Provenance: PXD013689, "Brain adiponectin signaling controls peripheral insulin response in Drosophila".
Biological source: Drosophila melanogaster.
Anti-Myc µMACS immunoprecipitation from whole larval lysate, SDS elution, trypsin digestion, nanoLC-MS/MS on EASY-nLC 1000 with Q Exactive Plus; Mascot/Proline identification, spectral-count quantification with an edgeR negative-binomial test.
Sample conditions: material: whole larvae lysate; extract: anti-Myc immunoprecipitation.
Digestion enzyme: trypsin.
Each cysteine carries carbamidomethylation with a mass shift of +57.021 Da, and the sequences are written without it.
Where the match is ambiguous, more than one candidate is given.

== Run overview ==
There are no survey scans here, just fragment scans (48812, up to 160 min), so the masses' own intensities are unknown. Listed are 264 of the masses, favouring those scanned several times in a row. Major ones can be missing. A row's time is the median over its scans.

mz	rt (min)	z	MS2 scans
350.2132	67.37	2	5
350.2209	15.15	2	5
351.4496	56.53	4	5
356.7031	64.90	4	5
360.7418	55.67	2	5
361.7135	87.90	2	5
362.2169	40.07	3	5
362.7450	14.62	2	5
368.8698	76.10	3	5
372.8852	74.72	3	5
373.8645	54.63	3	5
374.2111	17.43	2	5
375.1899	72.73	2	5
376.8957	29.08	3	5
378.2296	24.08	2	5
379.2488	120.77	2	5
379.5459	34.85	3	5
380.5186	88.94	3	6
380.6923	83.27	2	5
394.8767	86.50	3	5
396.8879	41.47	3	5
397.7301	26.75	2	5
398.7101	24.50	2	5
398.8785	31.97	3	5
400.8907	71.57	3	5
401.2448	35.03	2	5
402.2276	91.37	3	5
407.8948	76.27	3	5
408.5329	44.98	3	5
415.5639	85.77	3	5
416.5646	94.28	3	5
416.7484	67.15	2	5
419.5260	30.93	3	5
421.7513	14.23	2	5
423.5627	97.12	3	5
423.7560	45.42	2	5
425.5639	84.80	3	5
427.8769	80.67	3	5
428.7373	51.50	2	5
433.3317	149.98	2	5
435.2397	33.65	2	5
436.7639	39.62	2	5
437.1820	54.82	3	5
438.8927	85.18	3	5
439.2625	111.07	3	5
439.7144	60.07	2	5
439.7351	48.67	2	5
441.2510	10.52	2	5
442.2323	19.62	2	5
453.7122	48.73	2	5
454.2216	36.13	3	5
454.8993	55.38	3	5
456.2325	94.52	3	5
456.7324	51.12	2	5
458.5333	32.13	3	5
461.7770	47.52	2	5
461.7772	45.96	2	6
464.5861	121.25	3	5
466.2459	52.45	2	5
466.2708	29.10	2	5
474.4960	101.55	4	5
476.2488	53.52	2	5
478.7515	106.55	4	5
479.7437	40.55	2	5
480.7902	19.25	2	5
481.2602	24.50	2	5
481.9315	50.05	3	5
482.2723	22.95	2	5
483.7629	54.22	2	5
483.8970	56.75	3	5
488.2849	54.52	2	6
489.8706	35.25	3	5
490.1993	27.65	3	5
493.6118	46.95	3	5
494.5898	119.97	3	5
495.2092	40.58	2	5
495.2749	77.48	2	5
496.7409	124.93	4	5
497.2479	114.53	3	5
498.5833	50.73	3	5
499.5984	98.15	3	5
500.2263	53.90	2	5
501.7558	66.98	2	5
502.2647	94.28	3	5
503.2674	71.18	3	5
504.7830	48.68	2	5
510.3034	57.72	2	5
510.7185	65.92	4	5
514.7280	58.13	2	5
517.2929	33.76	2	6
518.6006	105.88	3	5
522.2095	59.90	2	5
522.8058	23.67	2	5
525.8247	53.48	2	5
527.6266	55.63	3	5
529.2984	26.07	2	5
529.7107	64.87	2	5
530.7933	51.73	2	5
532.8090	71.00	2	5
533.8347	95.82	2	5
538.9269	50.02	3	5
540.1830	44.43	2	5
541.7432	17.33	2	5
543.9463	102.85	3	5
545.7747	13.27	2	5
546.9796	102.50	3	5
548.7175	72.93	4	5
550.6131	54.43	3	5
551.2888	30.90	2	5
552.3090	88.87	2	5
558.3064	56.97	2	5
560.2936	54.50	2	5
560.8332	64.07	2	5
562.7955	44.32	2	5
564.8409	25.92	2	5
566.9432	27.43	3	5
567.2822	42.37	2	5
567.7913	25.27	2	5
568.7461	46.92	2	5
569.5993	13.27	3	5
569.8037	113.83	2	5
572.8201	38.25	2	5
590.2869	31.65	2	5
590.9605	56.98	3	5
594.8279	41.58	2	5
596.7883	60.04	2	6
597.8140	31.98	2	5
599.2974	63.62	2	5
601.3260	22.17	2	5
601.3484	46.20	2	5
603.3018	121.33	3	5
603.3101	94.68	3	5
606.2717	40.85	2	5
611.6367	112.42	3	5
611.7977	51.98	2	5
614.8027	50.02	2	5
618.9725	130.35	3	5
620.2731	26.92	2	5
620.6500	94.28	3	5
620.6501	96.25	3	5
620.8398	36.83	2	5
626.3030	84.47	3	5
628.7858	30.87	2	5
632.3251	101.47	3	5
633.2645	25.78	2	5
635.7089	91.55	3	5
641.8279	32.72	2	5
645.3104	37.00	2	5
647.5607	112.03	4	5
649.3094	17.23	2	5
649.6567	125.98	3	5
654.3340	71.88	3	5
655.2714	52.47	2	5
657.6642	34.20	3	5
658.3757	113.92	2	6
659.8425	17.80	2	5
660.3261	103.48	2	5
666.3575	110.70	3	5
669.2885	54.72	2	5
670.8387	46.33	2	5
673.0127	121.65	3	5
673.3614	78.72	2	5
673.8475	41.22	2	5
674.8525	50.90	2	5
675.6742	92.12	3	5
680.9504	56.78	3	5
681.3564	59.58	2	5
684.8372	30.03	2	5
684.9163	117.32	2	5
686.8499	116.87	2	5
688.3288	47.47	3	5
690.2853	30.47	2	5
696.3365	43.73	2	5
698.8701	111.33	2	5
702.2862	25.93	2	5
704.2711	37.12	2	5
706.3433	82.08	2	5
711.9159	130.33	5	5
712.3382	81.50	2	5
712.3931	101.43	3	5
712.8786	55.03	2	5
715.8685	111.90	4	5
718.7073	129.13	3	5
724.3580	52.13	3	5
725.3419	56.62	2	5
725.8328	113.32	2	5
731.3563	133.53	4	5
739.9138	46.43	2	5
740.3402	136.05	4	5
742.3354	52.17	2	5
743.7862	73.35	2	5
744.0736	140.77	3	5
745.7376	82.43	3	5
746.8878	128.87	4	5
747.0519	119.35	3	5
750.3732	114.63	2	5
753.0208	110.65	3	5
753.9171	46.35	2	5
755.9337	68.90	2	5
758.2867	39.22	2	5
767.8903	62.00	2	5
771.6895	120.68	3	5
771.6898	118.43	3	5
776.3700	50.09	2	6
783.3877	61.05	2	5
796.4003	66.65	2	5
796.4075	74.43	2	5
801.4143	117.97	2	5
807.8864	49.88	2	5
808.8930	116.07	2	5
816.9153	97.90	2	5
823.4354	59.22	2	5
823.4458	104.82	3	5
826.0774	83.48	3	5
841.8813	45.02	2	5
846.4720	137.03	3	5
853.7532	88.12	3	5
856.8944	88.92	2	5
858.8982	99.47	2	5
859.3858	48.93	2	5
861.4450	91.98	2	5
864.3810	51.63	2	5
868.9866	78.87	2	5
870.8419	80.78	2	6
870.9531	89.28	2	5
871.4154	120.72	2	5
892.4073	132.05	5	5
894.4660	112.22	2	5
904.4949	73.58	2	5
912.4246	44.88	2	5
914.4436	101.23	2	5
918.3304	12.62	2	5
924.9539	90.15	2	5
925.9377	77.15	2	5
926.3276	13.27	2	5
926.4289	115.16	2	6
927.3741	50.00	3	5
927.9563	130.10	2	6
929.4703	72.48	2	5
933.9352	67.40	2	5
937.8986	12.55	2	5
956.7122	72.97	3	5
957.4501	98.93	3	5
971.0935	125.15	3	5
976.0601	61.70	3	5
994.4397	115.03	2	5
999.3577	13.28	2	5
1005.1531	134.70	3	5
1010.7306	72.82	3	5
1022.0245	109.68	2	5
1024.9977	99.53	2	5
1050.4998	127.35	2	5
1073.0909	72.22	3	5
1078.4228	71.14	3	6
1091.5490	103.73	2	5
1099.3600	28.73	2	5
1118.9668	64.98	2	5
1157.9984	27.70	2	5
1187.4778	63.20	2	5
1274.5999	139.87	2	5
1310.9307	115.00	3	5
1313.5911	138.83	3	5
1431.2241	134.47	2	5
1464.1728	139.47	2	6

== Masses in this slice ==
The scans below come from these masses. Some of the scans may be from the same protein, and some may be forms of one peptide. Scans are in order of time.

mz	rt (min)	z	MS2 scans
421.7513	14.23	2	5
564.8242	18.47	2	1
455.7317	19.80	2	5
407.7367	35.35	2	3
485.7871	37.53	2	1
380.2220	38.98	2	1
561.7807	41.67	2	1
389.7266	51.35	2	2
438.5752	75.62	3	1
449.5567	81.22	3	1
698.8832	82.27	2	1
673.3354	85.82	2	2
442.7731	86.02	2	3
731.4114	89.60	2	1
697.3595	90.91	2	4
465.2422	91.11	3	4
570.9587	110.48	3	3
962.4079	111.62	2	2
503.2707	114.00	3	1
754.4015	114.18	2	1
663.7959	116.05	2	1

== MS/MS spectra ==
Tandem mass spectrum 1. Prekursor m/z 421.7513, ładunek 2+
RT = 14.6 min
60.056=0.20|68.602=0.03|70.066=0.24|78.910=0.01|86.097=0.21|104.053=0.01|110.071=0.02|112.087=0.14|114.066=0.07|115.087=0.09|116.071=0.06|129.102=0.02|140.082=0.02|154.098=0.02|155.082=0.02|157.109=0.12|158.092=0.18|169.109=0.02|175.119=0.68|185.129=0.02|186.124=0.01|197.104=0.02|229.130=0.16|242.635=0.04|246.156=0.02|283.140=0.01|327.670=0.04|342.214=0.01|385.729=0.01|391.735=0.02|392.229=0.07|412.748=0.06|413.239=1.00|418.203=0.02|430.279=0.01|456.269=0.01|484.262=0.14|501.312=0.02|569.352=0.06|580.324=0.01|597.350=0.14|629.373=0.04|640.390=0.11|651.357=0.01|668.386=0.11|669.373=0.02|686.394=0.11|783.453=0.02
Call: RGQAALAR (0.99)
What each peak is:
mz,ion
86.097,imm L/I
112.087,imm R-NH3
157.109,y1-H2O
158.092,y1-NH3
175.119,y1
185.129,AL internal
197.104,b2-NH3
229.130,y2-NH3
242.635,b5^2+
246.156,y2
342.214,y3-NH3
412.748,p-H2O^2+
413.239,p-NH3^2+
430.279,y4
456.269,a5
484.262,b5
501.312,y5
569.352,a6
580.324,b6-NH3
597.350,b6
629.373,y6
640.390,a7
651.357,b7-NH3
668.386,b7
669.373,y7-NH3
686.394,y7

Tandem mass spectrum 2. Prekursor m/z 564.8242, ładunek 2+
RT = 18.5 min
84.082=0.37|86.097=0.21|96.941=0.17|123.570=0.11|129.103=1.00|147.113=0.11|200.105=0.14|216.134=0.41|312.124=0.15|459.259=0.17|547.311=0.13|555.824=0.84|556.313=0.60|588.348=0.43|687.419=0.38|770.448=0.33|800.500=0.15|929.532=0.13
Call: QAEIVAQNKK (0.99)
What each peak is:
mz,ion
84.082,imm K-NH3
86.097,imm L/I
129.103,y1-H2O
147.113,y1
200.105,b2
312.124,b3-NH3
555.824,p-H2O^2+
556.313,p-NH3^2+
588.348,y5
687.419,y6
800.500,y7
929.532,y8

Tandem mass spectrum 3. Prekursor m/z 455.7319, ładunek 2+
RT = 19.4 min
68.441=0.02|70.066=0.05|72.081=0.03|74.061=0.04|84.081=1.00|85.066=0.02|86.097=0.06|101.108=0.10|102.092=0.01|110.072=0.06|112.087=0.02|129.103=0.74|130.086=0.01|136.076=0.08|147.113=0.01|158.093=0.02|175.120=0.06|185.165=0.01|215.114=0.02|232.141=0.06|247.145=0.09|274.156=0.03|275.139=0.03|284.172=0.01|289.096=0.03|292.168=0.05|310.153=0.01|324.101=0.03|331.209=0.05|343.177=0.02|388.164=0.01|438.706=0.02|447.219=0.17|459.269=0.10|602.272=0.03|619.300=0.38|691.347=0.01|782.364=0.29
Call: KYCQVGR (0.99)
What each peak is:
mz,ion
72.081,imm V
84.081,imm K-NH3
101.108,a1
112.087,imm R-NH3
136.076,imm Y
158.093,y1-NH3
175.120,y1
215.114,y2-NH3
232.141,y2
274.156,b2-H2O
275.139,b2-NH3
292.168,b2
310.153,y5^2+
331.209,y3
388.164,CQV internal
447.219,p-NH3^2+
459.269,y4
602.272,y5-NH3
619.300,y5
782.364,y6

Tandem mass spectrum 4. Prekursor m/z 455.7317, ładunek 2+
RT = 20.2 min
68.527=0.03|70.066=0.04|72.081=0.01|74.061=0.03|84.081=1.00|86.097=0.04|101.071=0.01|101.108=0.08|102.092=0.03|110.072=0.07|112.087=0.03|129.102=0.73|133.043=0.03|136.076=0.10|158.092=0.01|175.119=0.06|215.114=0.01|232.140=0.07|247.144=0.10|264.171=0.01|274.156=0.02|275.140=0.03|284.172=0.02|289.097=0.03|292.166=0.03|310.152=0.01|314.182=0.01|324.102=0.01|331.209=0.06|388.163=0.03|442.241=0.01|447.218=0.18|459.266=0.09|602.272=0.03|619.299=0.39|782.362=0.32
Same precursor as scan 3. Shared peaks include that scan's b2, y1, y2, y3, y4, y5, y5^2+ and y6.
Call: KYCQVGR (0.99)
What each peak is:
mz,ion
72.081,imm V
84.081,imm K-NH3
101.071,imm Q
101.108,a1
112.087,imm R-NH3
133.043,imm C(cam)
136.076,imm Y
158.092,y1-NH3
175.119,y1
215.114,y2-NH3
232.140,y2
264.171,a2
274.156,b2-H2O
275.140,b2-NH3
289.097,CQ internal
292.166,b2
310.152,y5^2+
314.182,y3-NH3
324.102,YC internal
331.209,y3
388.163,CQV internal
442.241,y4-NH3
447.218,p-NH3^2+
459.266,y4
602.272,y5-NH3
619.299,y5
782.362,y6

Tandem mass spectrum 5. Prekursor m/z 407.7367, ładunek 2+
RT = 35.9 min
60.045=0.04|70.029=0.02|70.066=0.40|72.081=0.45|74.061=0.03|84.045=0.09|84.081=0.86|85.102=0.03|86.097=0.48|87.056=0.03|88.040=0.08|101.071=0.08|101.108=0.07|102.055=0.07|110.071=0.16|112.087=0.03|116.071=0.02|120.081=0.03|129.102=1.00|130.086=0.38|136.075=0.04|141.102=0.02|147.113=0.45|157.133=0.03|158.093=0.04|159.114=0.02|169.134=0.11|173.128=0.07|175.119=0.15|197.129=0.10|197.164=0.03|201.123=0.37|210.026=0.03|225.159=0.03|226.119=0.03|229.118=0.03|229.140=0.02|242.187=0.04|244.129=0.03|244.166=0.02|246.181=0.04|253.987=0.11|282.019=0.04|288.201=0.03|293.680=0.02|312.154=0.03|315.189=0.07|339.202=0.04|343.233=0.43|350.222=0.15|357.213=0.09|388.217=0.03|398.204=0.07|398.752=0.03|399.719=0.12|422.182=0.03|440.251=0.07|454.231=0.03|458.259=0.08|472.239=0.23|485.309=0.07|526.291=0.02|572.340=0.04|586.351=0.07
Call: DLKDPVK (0.99)
What each peak is:
mz,ion
70.066,imm P
72.081,imm V
84.081,imm K-NH3
86.097,imm L/I
88.040,a1
101.108,imm K
129.102,y1-H2O
130.086,y1-NH3
147.113,y1
169.134,PV-CO internal
197.129,PV internal
201.123,a2
229.118,b2
242.187,LK internal
244.129,KD internal
246.181,y2
293.680,y5^2+
312.154,DPV internal
339.202,b3-H2O
343.233,y3
350.222,y6^2+
357.213,b3
440.251,y4-H2O
454.231,b4-H2O
458.259,y4
472.239,b4
586.351,y5

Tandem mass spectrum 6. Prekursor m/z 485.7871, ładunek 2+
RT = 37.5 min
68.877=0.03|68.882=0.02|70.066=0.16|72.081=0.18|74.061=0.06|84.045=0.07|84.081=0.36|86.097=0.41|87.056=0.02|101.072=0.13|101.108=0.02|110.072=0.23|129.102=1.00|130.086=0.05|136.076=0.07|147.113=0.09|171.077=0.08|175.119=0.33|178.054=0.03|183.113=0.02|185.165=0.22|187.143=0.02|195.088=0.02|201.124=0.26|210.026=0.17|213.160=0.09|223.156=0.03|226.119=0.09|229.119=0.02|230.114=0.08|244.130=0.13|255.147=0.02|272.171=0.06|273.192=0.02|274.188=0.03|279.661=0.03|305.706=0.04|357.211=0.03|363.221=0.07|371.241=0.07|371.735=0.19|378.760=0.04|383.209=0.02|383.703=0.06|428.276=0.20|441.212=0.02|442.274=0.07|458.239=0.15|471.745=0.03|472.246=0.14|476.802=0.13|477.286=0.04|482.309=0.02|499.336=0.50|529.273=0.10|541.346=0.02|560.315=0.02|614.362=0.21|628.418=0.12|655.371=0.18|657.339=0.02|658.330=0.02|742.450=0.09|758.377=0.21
Compared with scan 5, the neutral mass is about 156.10 Da heavier. The peaks in common include that scan's b2, b3 and b4. Shifted by that mass, divided by the ion's charge: scan 5's y3 to 499.336 (y4 here), y4 to 614.362 (y5 here), y5 to 742.450 (y6 here), y5^2+ to 371.735 (y6^2+ here), y6^2+ to 428.276 (y7^2+ here).
Call: DLKDPVKR (0.95)
What each peak is:
mz,ion
70.066,imm P
72.081,imm V
84.081,imm K-NH3
86.097,imm L/I
101.108,imm K
175.119,y1
201.124,a2
229.119,b2
357.211,b3
363.221,y6-NH3^2+
371.735,y6^2+
428.276,y7^2+
472.246,b4
482.309,y4-NH3
499.336,y4
614.362,y5
742.450,y6

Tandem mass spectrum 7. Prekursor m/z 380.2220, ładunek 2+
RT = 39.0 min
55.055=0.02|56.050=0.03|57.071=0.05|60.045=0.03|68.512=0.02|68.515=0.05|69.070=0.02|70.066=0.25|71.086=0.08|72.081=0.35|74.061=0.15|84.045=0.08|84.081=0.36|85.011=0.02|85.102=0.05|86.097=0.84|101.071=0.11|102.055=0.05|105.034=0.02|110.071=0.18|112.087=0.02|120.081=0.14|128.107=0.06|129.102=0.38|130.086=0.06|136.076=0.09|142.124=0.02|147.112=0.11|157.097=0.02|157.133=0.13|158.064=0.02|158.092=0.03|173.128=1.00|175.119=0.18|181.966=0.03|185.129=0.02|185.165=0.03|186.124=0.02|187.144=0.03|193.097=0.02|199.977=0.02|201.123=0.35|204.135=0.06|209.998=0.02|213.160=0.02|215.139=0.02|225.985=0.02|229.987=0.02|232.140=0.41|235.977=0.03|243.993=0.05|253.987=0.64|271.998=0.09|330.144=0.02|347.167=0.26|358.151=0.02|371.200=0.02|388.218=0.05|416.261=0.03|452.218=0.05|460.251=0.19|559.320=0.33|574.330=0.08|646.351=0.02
Call: TVVIDGR (0.99)
What each peak is:
mz,ion
72.081,imm V
74.061,a1
86.097,imm L/I
112.087,imm R-NH3
158.092,y1-NH3
173.128,a2
175.119,y1
185.165,VI-CO internal
201.123,b2
213.160,VI internal
232.140,y2
330.144,y3-NH3
347.167,y3
460.251,y4
559.320,y5

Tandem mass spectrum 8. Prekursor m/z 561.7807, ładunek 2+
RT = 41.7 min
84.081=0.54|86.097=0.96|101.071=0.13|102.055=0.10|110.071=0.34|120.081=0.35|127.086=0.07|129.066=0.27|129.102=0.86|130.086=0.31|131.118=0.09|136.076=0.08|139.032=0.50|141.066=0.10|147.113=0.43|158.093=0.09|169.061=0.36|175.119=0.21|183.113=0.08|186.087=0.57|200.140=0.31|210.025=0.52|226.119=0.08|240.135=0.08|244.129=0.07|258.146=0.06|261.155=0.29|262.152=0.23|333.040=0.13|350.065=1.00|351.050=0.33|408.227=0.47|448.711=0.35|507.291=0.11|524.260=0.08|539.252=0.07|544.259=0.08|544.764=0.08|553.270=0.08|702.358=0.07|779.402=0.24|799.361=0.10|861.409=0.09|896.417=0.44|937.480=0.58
Call: GQGTSNAVFNK (0.99)
What each peak is:
mz,ion
84.081,imm K-NH3
101.071,imm Q
120.081,imm F
129.102,y1-H2O
130.086,y1-NH3
147.113,y1
158.093,a2
169.061,b2-NH3
186.087,b2
244.129,y2-NH3
261.155,y2
408.227,y3
507.291,y4
524.260,y10-H2O^2+
553.270,p-NH3^2+
779.402,y7
937.480,y9

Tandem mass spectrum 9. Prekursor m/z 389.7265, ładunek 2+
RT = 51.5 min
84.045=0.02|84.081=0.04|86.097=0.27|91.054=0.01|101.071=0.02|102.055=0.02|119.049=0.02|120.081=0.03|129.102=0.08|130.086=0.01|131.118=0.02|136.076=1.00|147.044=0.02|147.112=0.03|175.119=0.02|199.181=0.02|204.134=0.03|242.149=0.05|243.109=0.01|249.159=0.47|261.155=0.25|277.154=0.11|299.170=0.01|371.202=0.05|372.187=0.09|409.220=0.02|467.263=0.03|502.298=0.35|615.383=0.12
Call: YLLQGGK (0.99)
What each peak is:
mz,ion
84.045,imm Q-NH3
84.081,imm K-NH3
86.097,imm L/I
101.071,imm Q
129.102,y1-H2O
130.086,y1-NH3
136.076,imm Y
147.112,y1
204.134,y2
242.149,LQ internal
243.109,QGG internal
249.159,a2
261.155,y3
277.154,b2
299.170,LQG internal
371.202,y4-H2O
372.187,y4-NH3
502.298,y5
615.383,y6

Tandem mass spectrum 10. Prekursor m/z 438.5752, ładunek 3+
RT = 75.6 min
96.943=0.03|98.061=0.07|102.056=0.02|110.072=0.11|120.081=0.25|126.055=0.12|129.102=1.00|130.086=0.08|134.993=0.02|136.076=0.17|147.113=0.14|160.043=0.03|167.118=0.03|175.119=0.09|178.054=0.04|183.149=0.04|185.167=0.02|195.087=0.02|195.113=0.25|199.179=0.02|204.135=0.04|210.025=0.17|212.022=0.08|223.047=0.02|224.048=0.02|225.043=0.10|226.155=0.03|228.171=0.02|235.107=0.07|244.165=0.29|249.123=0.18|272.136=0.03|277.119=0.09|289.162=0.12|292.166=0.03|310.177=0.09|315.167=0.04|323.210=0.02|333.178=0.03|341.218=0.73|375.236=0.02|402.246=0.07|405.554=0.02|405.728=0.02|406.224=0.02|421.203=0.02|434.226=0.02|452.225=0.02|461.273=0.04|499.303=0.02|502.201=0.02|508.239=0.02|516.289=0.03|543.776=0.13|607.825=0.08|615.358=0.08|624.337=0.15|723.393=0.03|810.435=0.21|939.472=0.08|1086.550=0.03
Call: VKFESVYKEGK (0.99)
What each peak is:
mz,ion
102.056,imm E
120.081,imm F
129.102,y1-H2O
130.086,y1-NH3
136.076,imm Y
147.113,y1
204.135,y2
228.171,b2
315.167,y3-H2O
333.178,y3
375.236,b3
405.554,y10^3+
405.728,y7^2+
461.273,y4
543.776,y9^2+
607.825,y10^2+
624.337,y5
810.435,y7
939.472,y8
1086.550,y9

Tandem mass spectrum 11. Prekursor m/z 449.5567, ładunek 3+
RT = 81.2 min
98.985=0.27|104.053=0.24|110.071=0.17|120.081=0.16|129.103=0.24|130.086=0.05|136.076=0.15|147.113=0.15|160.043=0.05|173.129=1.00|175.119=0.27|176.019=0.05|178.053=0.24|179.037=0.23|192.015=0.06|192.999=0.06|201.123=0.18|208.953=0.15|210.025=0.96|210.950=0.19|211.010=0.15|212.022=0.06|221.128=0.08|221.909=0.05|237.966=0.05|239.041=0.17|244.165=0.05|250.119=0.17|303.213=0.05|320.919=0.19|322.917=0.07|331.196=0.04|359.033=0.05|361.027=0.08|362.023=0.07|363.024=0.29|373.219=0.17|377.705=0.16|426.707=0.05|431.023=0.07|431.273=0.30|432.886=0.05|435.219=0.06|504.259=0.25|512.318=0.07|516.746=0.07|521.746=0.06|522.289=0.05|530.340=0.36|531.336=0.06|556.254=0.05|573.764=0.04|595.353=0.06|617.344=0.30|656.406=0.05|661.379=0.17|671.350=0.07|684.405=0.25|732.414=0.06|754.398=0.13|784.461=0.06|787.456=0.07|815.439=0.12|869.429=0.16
Call: SLNYN(deam)HLMPTR (0.99)
What each peak is:
mz,ion
104.053,imm M
110.071,imm H
136.076,imm Y
173.129,a2
175.119,y1
201.123,b2
373.219,y3
377.705,y6^2+
426.707,y7-NH3^2+
435.219,y7^2+
504.259,y4
516.746,y8^2+
617.344,y5
754.398,y6
869.429,y7

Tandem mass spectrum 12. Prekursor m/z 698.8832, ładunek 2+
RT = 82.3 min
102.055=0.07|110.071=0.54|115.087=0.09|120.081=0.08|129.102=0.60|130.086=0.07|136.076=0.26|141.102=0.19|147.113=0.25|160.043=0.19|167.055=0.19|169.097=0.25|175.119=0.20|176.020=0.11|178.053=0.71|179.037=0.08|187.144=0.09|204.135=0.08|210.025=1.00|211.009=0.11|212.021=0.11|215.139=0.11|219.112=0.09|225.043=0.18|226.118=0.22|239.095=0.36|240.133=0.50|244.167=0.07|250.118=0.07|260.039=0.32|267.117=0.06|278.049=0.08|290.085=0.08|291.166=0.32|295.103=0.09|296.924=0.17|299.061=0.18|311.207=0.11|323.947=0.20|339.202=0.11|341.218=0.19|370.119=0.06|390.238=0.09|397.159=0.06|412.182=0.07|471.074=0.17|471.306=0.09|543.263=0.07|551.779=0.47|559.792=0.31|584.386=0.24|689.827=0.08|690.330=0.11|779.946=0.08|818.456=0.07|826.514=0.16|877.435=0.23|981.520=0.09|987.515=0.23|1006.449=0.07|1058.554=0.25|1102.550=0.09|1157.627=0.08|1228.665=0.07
Call: PAAVATGVQFGGPPK (0.99)
What each peak is:
mz,ion
120.081,imm F
129.102,y1-H2O
130.086,y1-NH3
141.102,a2
147.113,y1
169.097,b2
240.133,b3
244.167,y2
311.207,a4
339.202,b4
341.218,y3
981.520,b11-H2O
987.515,y10
1058.554,y11
1157.627,y12
1228.665,y13

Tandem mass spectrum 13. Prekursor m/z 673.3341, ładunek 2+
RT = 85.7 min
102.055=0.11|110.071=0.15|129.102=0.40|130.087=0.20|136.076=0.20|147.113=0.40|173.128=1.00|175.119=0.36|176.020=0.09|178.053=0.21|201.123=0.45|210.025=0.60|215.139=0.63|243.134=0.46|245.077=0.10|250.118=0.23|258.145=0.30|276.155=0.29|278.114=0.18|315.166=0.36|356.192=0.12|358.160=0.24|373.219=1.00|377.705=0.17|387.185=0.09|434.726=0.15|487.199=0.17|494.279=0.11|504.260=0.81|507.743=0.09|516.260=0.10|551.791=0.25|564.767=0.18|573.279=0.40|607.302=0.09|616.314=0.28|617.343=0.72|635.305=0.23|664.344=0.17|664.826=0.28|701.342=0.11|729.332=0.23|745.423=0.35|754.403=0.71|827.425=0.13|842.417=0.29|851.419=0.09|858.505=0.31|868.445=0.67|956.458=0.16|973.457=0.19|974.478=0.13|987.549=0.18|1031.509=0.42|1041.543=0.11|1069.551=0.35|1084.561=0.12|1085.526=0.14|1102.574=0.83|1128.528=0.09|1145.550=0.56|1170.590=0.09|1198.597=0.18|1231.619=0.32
Against scan 11, the neutral mass is about 0.99 Da lighter. The peaks in common include scan 11's b2, y1, y3, y4, y5, y6 and y6^2+. Shifted by that mass, divided by the ion's charge: scan 11's y7 to 868.445, y7^2+ to 434.726, y8^2+ to 516.260.
Call: SLNYNHLMPTR (0.90)
What each peak is:
mz,ion
110.071,imm H
136.076,imm Y
173.128,a2
175.119,y1
201.123,b2
250.118,NY-CO internal
278.114,NY internal
315.166,b3
356.192,y3-NH3
373.219,y3
377.705,y6^2+
434.726,y7^2+
504.260,y4
507.743,y8-NH3^2+
516.260,y8^2+
564.767,y9-NH3^2+
573.279,y9^2+
617.343,y5
664.826,p-NH3^2+
729.332,b6
754.403,y6
842.417,b7
851.419,y7-NH3
868.445,y7
973.457,b8
1031.509,y8
1128.528,y9-NH3
1145.550,y9
Another precursor seems to contribute: IEDEIARLEEK, charge 2, m/z 672.85; its peaks: y1 147.113, b2 243.134, y2 276.155, b3 358.160, y6 745.423, b7 827.425, y7 858.505, y8 987.549, b9 1069.551, y9 1102.574, b10 1198.597, y10 1231.619

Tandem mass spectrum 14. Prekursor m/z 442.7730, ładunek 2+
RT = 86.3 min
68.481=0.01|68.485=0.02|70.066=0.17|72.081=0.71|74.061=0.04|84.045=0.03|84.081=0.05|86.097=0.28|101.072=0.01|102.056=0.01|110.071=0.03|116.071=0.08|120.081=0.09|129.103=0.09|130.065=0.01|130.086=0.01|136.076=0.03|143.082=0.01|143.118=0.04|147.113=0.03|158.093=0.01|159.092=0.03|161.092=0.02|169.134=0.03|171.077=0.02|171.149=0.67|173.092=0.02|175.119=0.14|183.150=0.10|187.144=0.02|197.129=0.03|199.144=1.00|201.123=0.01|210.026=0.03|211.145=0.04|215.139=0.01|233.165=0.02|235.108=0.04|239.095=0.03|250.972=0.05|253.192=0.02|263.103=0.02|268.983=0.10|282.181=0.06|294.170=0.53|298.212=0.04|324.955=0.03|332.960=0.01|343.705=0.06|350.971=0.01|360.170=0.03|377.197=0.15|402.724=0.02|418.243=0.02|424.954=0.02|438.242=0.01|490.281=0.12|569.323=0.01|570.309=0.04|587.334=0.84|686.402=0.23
Call: VVVPIAMR (0.99)
What each peak is:
mz,ion
70.066,imm P
72.081,imm V
86.097,imm L/I
158.093,y1-NH3
169.134,VP-CO internal
171.149,a2
175.119,y1
183.150,PI-CO internal
197.129,VP internal
199.144,b2
211.145,PI internal
282.181,PIA internal
294.170,y5^2+
298.212,b3
343.705,y6^2+
360.170,y3-NH3
377.197,y3
490.281,y4
570.309,y5-NH3
587.334,y5
686.402,y6

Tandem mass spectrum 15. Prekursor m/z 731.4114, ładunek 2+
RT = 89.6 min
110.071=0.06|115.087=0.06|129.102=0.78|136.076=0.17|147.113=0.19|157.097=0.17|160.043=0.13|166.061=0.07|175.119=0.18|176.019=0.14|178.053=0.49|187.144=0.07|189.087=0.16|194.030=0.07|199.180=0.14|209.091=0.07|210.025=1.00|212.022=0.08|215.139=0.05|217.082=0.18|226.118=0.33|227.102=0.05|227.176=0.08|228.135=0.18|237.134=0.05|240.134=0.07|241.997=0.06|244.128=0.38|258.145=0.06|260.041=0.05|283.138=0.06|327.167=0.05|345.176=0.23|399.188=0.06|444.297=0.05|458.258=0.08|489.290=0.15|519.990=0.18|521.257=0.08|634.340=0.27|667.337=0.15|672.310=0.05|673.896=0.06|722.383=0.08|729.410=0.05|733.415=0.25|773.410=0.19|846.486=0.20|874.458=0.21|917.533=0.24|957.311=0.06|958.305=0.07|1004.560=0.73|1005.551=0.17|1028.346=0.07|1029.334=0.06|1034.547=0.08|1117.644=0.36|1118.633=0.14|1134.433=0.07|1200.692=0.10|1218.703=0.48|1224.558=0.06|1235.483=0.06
Call: DKTISAIVLTGSEK (0.99)
What each peak is:
mz,ion
129.102,y1-H2O
147.113,y1
226.118,b2-H2O
227.102,b2-NH3
244.128,b2
258.145,y2-H2O
327.167,b3-H2O
345.176,b3
458.258,b4
521.257,y5
634.340,y6
673.896,y13^2+
729.410,b7
733.415,y7
846.486,y8
917.533,y9
1004.560,y10
1117.644,y11
1200.692,y12-H2O
1218.703,y12

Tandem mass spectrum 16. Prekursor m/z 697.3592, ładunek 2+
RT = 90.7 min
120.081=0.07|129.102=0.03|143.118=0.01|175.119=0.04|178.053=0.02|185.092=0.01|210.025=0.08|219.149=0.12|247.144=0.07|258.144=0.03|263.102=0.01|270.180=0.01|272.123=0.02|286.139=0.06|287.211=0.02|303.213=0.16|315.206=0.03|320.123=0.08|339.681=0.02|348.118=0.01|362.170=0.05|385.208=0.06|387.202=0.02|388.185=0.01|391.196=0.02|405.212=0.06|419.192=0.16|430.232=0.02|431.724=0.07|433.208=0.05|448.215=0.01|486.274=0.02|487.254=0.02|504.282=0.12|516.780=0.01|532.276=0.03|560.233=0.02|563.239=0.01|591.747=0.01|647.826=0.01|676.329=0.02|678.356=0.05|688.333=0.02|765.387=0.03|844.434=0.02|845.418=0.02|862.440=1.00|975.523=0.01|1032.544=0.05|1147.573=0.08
Call: VFDGIPSPYDKR (0.99)
What each peak is:
mz,ion
120.081,imm F
175.119,y1
185.092,PS internal
219.149,a2
247.144,b2
263.102,FD internal
286.139,DGI internal
303.213,y2
320.123,FDG internal
362.170,b3
391.196,a4
419.192,b4
431.724,y7^2+
433.208,FDGI internal
504.282,a5
516.780,y9^2+
532.276,b5
560.233,PSPYD internal
647.826,y11^2+
678.356,y5
688.333,PSPYDK internal
765.387,y6
844.434,y7-H2O
845.418,y7-NH3
862.440,y7
975.523,y8
1032.544,y9
1147.573,y10

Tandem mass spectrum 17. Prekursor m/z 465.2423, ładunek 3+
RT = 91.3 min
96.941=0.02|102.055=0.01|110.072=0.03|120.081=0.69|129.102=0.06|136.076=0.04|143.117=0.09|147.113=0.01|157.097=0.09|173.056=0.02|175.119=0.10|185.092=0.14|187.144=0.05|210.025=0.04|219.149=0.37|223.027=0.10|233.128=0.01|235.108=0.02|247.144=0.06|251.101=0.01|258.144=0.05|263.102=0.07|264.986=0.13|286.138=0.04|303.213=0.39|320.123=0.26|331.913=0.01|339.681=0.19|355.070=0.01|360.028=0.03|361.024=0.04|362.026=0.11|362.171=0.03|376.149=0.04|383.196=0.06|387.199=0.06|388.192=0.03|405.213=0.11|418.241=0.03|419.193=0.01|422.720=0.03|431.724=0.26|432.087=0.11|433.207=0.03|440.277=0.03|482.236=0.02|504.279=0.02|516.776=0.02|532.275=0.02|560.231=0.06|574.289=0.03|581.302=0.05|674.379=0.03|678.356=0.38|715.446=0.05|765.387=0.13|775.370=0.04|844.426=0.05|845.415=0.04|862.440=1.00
The same neutral mass as scan 16, at another charge. Shared peaks include that scan's b5, y1, y2, y5, y6, y7, y7^2+ and y9^2+.
Call: VFDGIPSPYDKR (0.99)
What each peak is:
mz,ion
120.081,imm F
136.076,imm Y
157.097,PS-CO internal
173.056,DG internal
175.119,y1
185.092,PS internal
219.149,a2
235.108,FD-CO internal
247.144,b2
263.102,FD internal
286.138,DGI internal
303.213,y2
320.123,FDG internal
339.681,y5^2+
362.171,b3
376.149,PYD internal
383.196,y6^2+
418.241,y3
419.193,b4
422.720,y7-H2O^2+
431.724,y7^2+
433.207,FDGI internal
504.279,a5
516.776,y9^2+
532.275,b5
560.231,PSPYD internal
574.289,y10^2+
581.302,y4
678.356,y5
765.387,y6
844.426,y7-H2O
845.415,y7-NH3
862.440,y7

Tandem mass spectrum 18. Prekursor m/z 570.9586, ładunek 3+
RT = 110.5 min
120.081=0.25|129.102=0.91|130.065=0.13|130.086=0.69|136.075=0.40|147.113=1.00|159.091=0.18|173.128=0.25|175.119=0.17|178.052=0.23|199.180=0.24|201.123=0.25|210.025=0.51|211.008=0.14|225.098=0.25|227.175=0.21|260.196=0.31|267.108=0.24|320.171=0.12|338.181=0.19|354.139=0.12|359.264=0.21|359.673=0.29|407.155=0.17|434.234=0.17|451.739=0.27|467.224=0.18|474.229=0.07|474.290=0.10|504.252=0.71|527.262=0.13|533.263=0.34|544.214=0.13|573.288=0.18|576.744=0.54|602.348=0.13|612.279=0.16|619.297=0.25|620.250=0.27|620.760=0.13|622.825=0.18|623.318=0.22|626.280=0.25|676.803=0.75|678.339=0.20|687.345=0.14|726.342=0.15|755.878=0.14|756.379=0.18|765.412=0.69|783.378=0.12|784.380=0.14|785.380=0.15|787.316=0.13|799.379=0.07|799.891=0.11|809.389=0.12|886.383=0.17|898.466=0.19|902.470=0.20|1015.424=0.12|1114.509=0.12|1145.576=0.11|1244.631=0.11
Call: LSHEVGWHYQDVIK (0.99)
What each peak is:
mz,ion
129.102,y1-H2O
130.086,y1-NH3
136.075,imm Y
147.113,y1
159.091,imm W
173.128,a2
201.123,b2
225.098,SH internal
260.196,y2
267.108,HE internal
320.171,b3-H2O
338.181,b3
354.139,SHE internal
359.264,y3
407.155,YQD internal
451.739,y7^2+
467.224,b4
474.290,y4
504.252,y12^3+
533.263,y13^3+
544.214,HYQD internal
573.288,y9^2+
602.348,y5
622.825,y10^2+
623.318,b6
676.803,b11^2+
678.339,y11-H2O^2+
687.345,y11^2+
726.342,b12^2+
755.878,y12^2+
756.379,y12^2+ 13C
765.412,y6
809.389,b7
902.470,y7
1145.576,y9
1244.631,y10

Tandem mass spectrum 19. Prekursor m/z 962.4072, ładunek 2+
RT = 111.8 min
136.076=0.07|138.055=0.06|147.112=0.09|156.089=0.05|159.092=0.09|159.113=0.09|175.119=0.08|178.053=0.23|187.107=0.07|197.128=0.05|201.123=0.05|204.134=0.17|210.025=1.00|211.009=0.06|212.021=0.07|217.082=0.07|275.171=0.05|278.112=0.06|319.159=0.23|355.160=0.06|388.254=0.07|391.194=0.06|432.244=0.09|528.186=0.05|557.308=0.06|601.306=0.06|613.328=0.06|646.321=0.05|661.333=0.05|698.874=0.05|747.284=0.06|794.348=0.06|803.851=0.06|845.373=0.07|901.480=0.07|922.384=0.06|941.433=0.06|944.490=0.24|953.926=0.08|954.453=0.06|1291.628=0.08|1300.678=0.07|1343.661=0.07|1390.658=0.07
Call: unidentified

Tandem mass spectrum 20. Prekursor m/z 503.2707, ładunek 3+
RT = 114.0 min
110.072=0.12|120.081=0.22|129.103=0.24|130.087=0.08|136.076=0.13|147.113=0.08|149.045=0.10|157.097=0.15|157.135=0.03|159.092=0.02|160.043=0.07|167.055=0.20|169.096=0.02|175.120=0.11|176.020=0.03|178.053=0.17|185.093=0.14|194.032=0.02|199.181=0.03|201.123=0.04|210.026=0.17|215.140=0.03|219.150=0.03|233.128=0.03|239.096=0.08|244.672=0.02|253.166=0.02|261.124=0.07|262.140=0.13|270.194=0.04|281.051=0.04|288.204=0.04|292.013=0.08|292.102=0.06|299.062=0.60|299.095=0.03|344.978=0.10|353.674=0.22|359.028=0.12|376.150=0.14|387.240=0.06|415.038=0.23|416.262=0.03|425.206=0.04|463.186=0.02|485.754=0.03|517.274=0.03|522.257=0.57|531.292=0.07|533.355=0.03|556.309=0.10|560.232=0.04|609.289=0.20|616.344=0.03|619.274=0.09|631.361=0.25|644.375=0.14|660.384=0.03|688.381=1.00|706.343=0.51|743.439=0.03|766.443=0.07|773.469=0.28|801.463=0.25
Call: LRVFDGIPSPYDK isolated at M+1 (0.99)
What each peak is:
mz,ion
120.081,imm F
129.103,y1-H2O
130.087,y1-NH3
136.076,imm Y
147.113,y1
157.097,PS-CO internal
185.093,PS internal
233.128,PY-CO internal
253.166,b2-NH3
261.124,PY internal
262.140,y2
270.194,b2
353.674,y6^2+
376.150,PYD internal
425.206,y3
463.186,SPYD internal
522.257,y4
609.289,y5
631.361,b5
660.384,a6
688.381,b6
706.343,y6
773.469,a7
801.463,b7

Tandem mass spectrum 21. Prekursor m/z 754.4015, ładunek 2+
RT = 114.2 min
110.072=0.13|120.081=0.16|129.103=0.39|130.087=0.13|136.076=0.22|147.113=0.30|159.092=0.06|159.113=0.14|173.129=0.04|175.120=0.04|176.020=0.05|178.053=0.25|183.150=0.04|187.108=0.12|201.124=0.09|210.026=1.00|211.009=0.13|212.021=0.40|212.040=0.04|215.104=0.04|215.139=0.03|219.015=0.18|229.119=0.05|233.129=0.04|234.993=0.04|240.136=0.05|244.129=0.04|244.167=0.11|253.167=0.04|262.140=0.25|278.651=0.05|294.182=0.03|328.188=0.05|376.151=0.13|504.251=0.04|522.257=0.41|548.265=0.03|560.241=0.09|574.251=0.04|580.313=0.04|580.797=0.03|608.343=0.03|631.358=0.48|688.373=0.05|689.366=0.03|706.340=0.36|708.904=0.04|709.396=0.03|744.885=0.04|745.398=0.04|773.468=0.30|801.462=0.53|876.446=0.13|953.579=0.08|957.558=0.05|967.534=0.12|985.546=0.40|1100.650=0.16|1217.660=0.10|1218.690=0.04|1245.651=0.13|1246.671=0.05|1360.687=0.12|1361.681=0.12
Call: LRVFDGIPSPYDK isolated at M+1 (0.99)
What each peak is:
mz,ion
120.081,imm F
129.103,y1-H2O
130.087,y1-NH3
136.076,imm Y
147.113,y1
244.129,y2-H2O
253.167,b2-NH3
262.140,y2
376.151,PYD internal
504.251,y4-H2O
522.257,y4
631.358,b5
688.373,b6
706.340,y6
773.468,a7
801.462,b7
876.446,y8
957.558,a9
967.534,b9-H2O
985.546,b9
1217.660,a11
1245.651,b11
1360.687,b12
1361.681,b12 13C

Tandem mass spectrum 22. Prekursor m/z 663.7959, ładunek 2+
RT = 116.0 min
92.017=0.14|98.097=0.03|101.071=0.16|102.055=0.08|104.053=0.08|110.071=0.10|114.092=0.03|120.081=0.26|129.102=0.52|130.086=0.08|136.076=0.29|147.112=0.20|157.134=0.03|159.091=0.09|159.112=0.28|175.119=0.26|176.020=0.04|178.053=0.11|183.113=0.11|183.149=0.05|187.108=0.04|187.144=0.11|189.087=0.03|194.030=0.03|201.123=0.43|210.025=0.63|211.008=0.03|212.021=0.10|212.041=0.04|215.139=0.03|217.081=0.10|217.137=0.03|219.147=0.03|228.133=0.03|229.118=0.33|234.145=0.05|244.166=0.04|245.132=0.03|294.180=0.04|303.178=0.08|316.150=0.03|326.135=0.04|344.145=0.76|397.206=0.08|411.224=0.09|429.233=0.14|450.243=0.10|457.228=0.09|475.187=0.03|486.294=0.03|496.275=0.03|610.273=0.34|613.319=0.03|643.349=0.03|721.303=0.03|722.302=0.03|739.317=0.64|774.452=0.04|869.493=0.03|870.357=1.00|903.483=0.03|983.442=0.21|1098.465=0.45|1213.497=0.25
Call: LDDLMECFQR (0.99)
What each peak is:
mz,ion
101.071,imm Q
102.055,imm E
104.053,imm M
120.081,imm F
175.119,y1
201.123,a2
217.137,LM-CO internal
229.118,b2
245.132,LM internal
303.178,y2
316.150,a3
326.135,b3-H2O
344.145,b3
429.233,a4
450.243,y3
457.228,b4
475.187,DDLM internal
610.273,y4
721.303,y5-H2O
739.317,y5
870.357,y6
983.442,y7
1098.465,y8
1213.497,y9

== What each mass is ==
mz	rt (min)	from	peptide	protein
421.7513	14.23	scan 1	RGQAALAR	RpL13A
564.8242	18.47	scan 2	QAEIVAQNKK	Noc1
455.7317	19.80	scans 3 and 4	KYCQVGR	RpL13A
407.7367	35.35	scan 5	DLKDPVK	RpL27
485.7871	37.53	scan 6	DLKDPVKR	RpL27
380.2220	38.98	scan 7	TVVIDGR	RpL13A
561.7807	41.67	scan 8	GQGTSNAVFNK	Noc1
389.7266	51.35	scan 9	YLLQGGK	RpL13A
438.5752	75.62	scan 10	VKFESVYKEGK	RpL27
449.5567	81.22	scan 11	SLNYN(deam)HLMPTR	RpL27
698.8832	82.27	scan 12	PAAVATGVQFGGPPK	Noc1
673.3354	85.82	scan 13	SLNYNHLMPTR	RpL27
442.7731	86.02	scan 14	VVVPIAMR	RpL13A
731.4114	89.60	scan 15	DKTISAIVLTGSEK	Echs1
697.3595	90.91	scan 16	VFDGIPSPYDKR	RpL13A
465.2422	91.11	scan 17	VFDGIPSPYDKR	RpL13A
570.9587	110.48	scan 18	LSHEVGWHYQDVIK	RpL13A
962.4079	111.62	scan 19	no label	-
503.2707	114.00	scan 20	LRVFDGIPSPYDK isolated at M+1	RpL13A
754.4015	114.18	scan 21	LRVFDGIPSPYDK isolated at M+1	RpL13A
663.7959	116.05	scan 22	LDDLMECFQR	Srp54

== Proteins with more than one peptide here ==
- Scans 1, 3, 4, 7, 9, 14, 16, 17, 18, 20 and 21: 8 peptides of Large ribosomal subunit protein uL13 (RpL13A, Q9VNE9). These scans cover residues 8-14, 28-34, 96-117, 120-127 and 136-156 of its 205 residues.
- Scans 2, 8 and 12: 3 peptides of Nucleolar complex protein 1 (Noc1, Q9VTE6). These scans cover residues 2-16, 888-897 and 1118-1128 of its 1174 residues.
- Scans 5, 6, 10, 11 and 13: 4 peptides of 60S ribosomal protein L27 (RpL27, Q9VBN5). These scans cover residues 74-84, 99-106 and 115-125 of its 135 residues.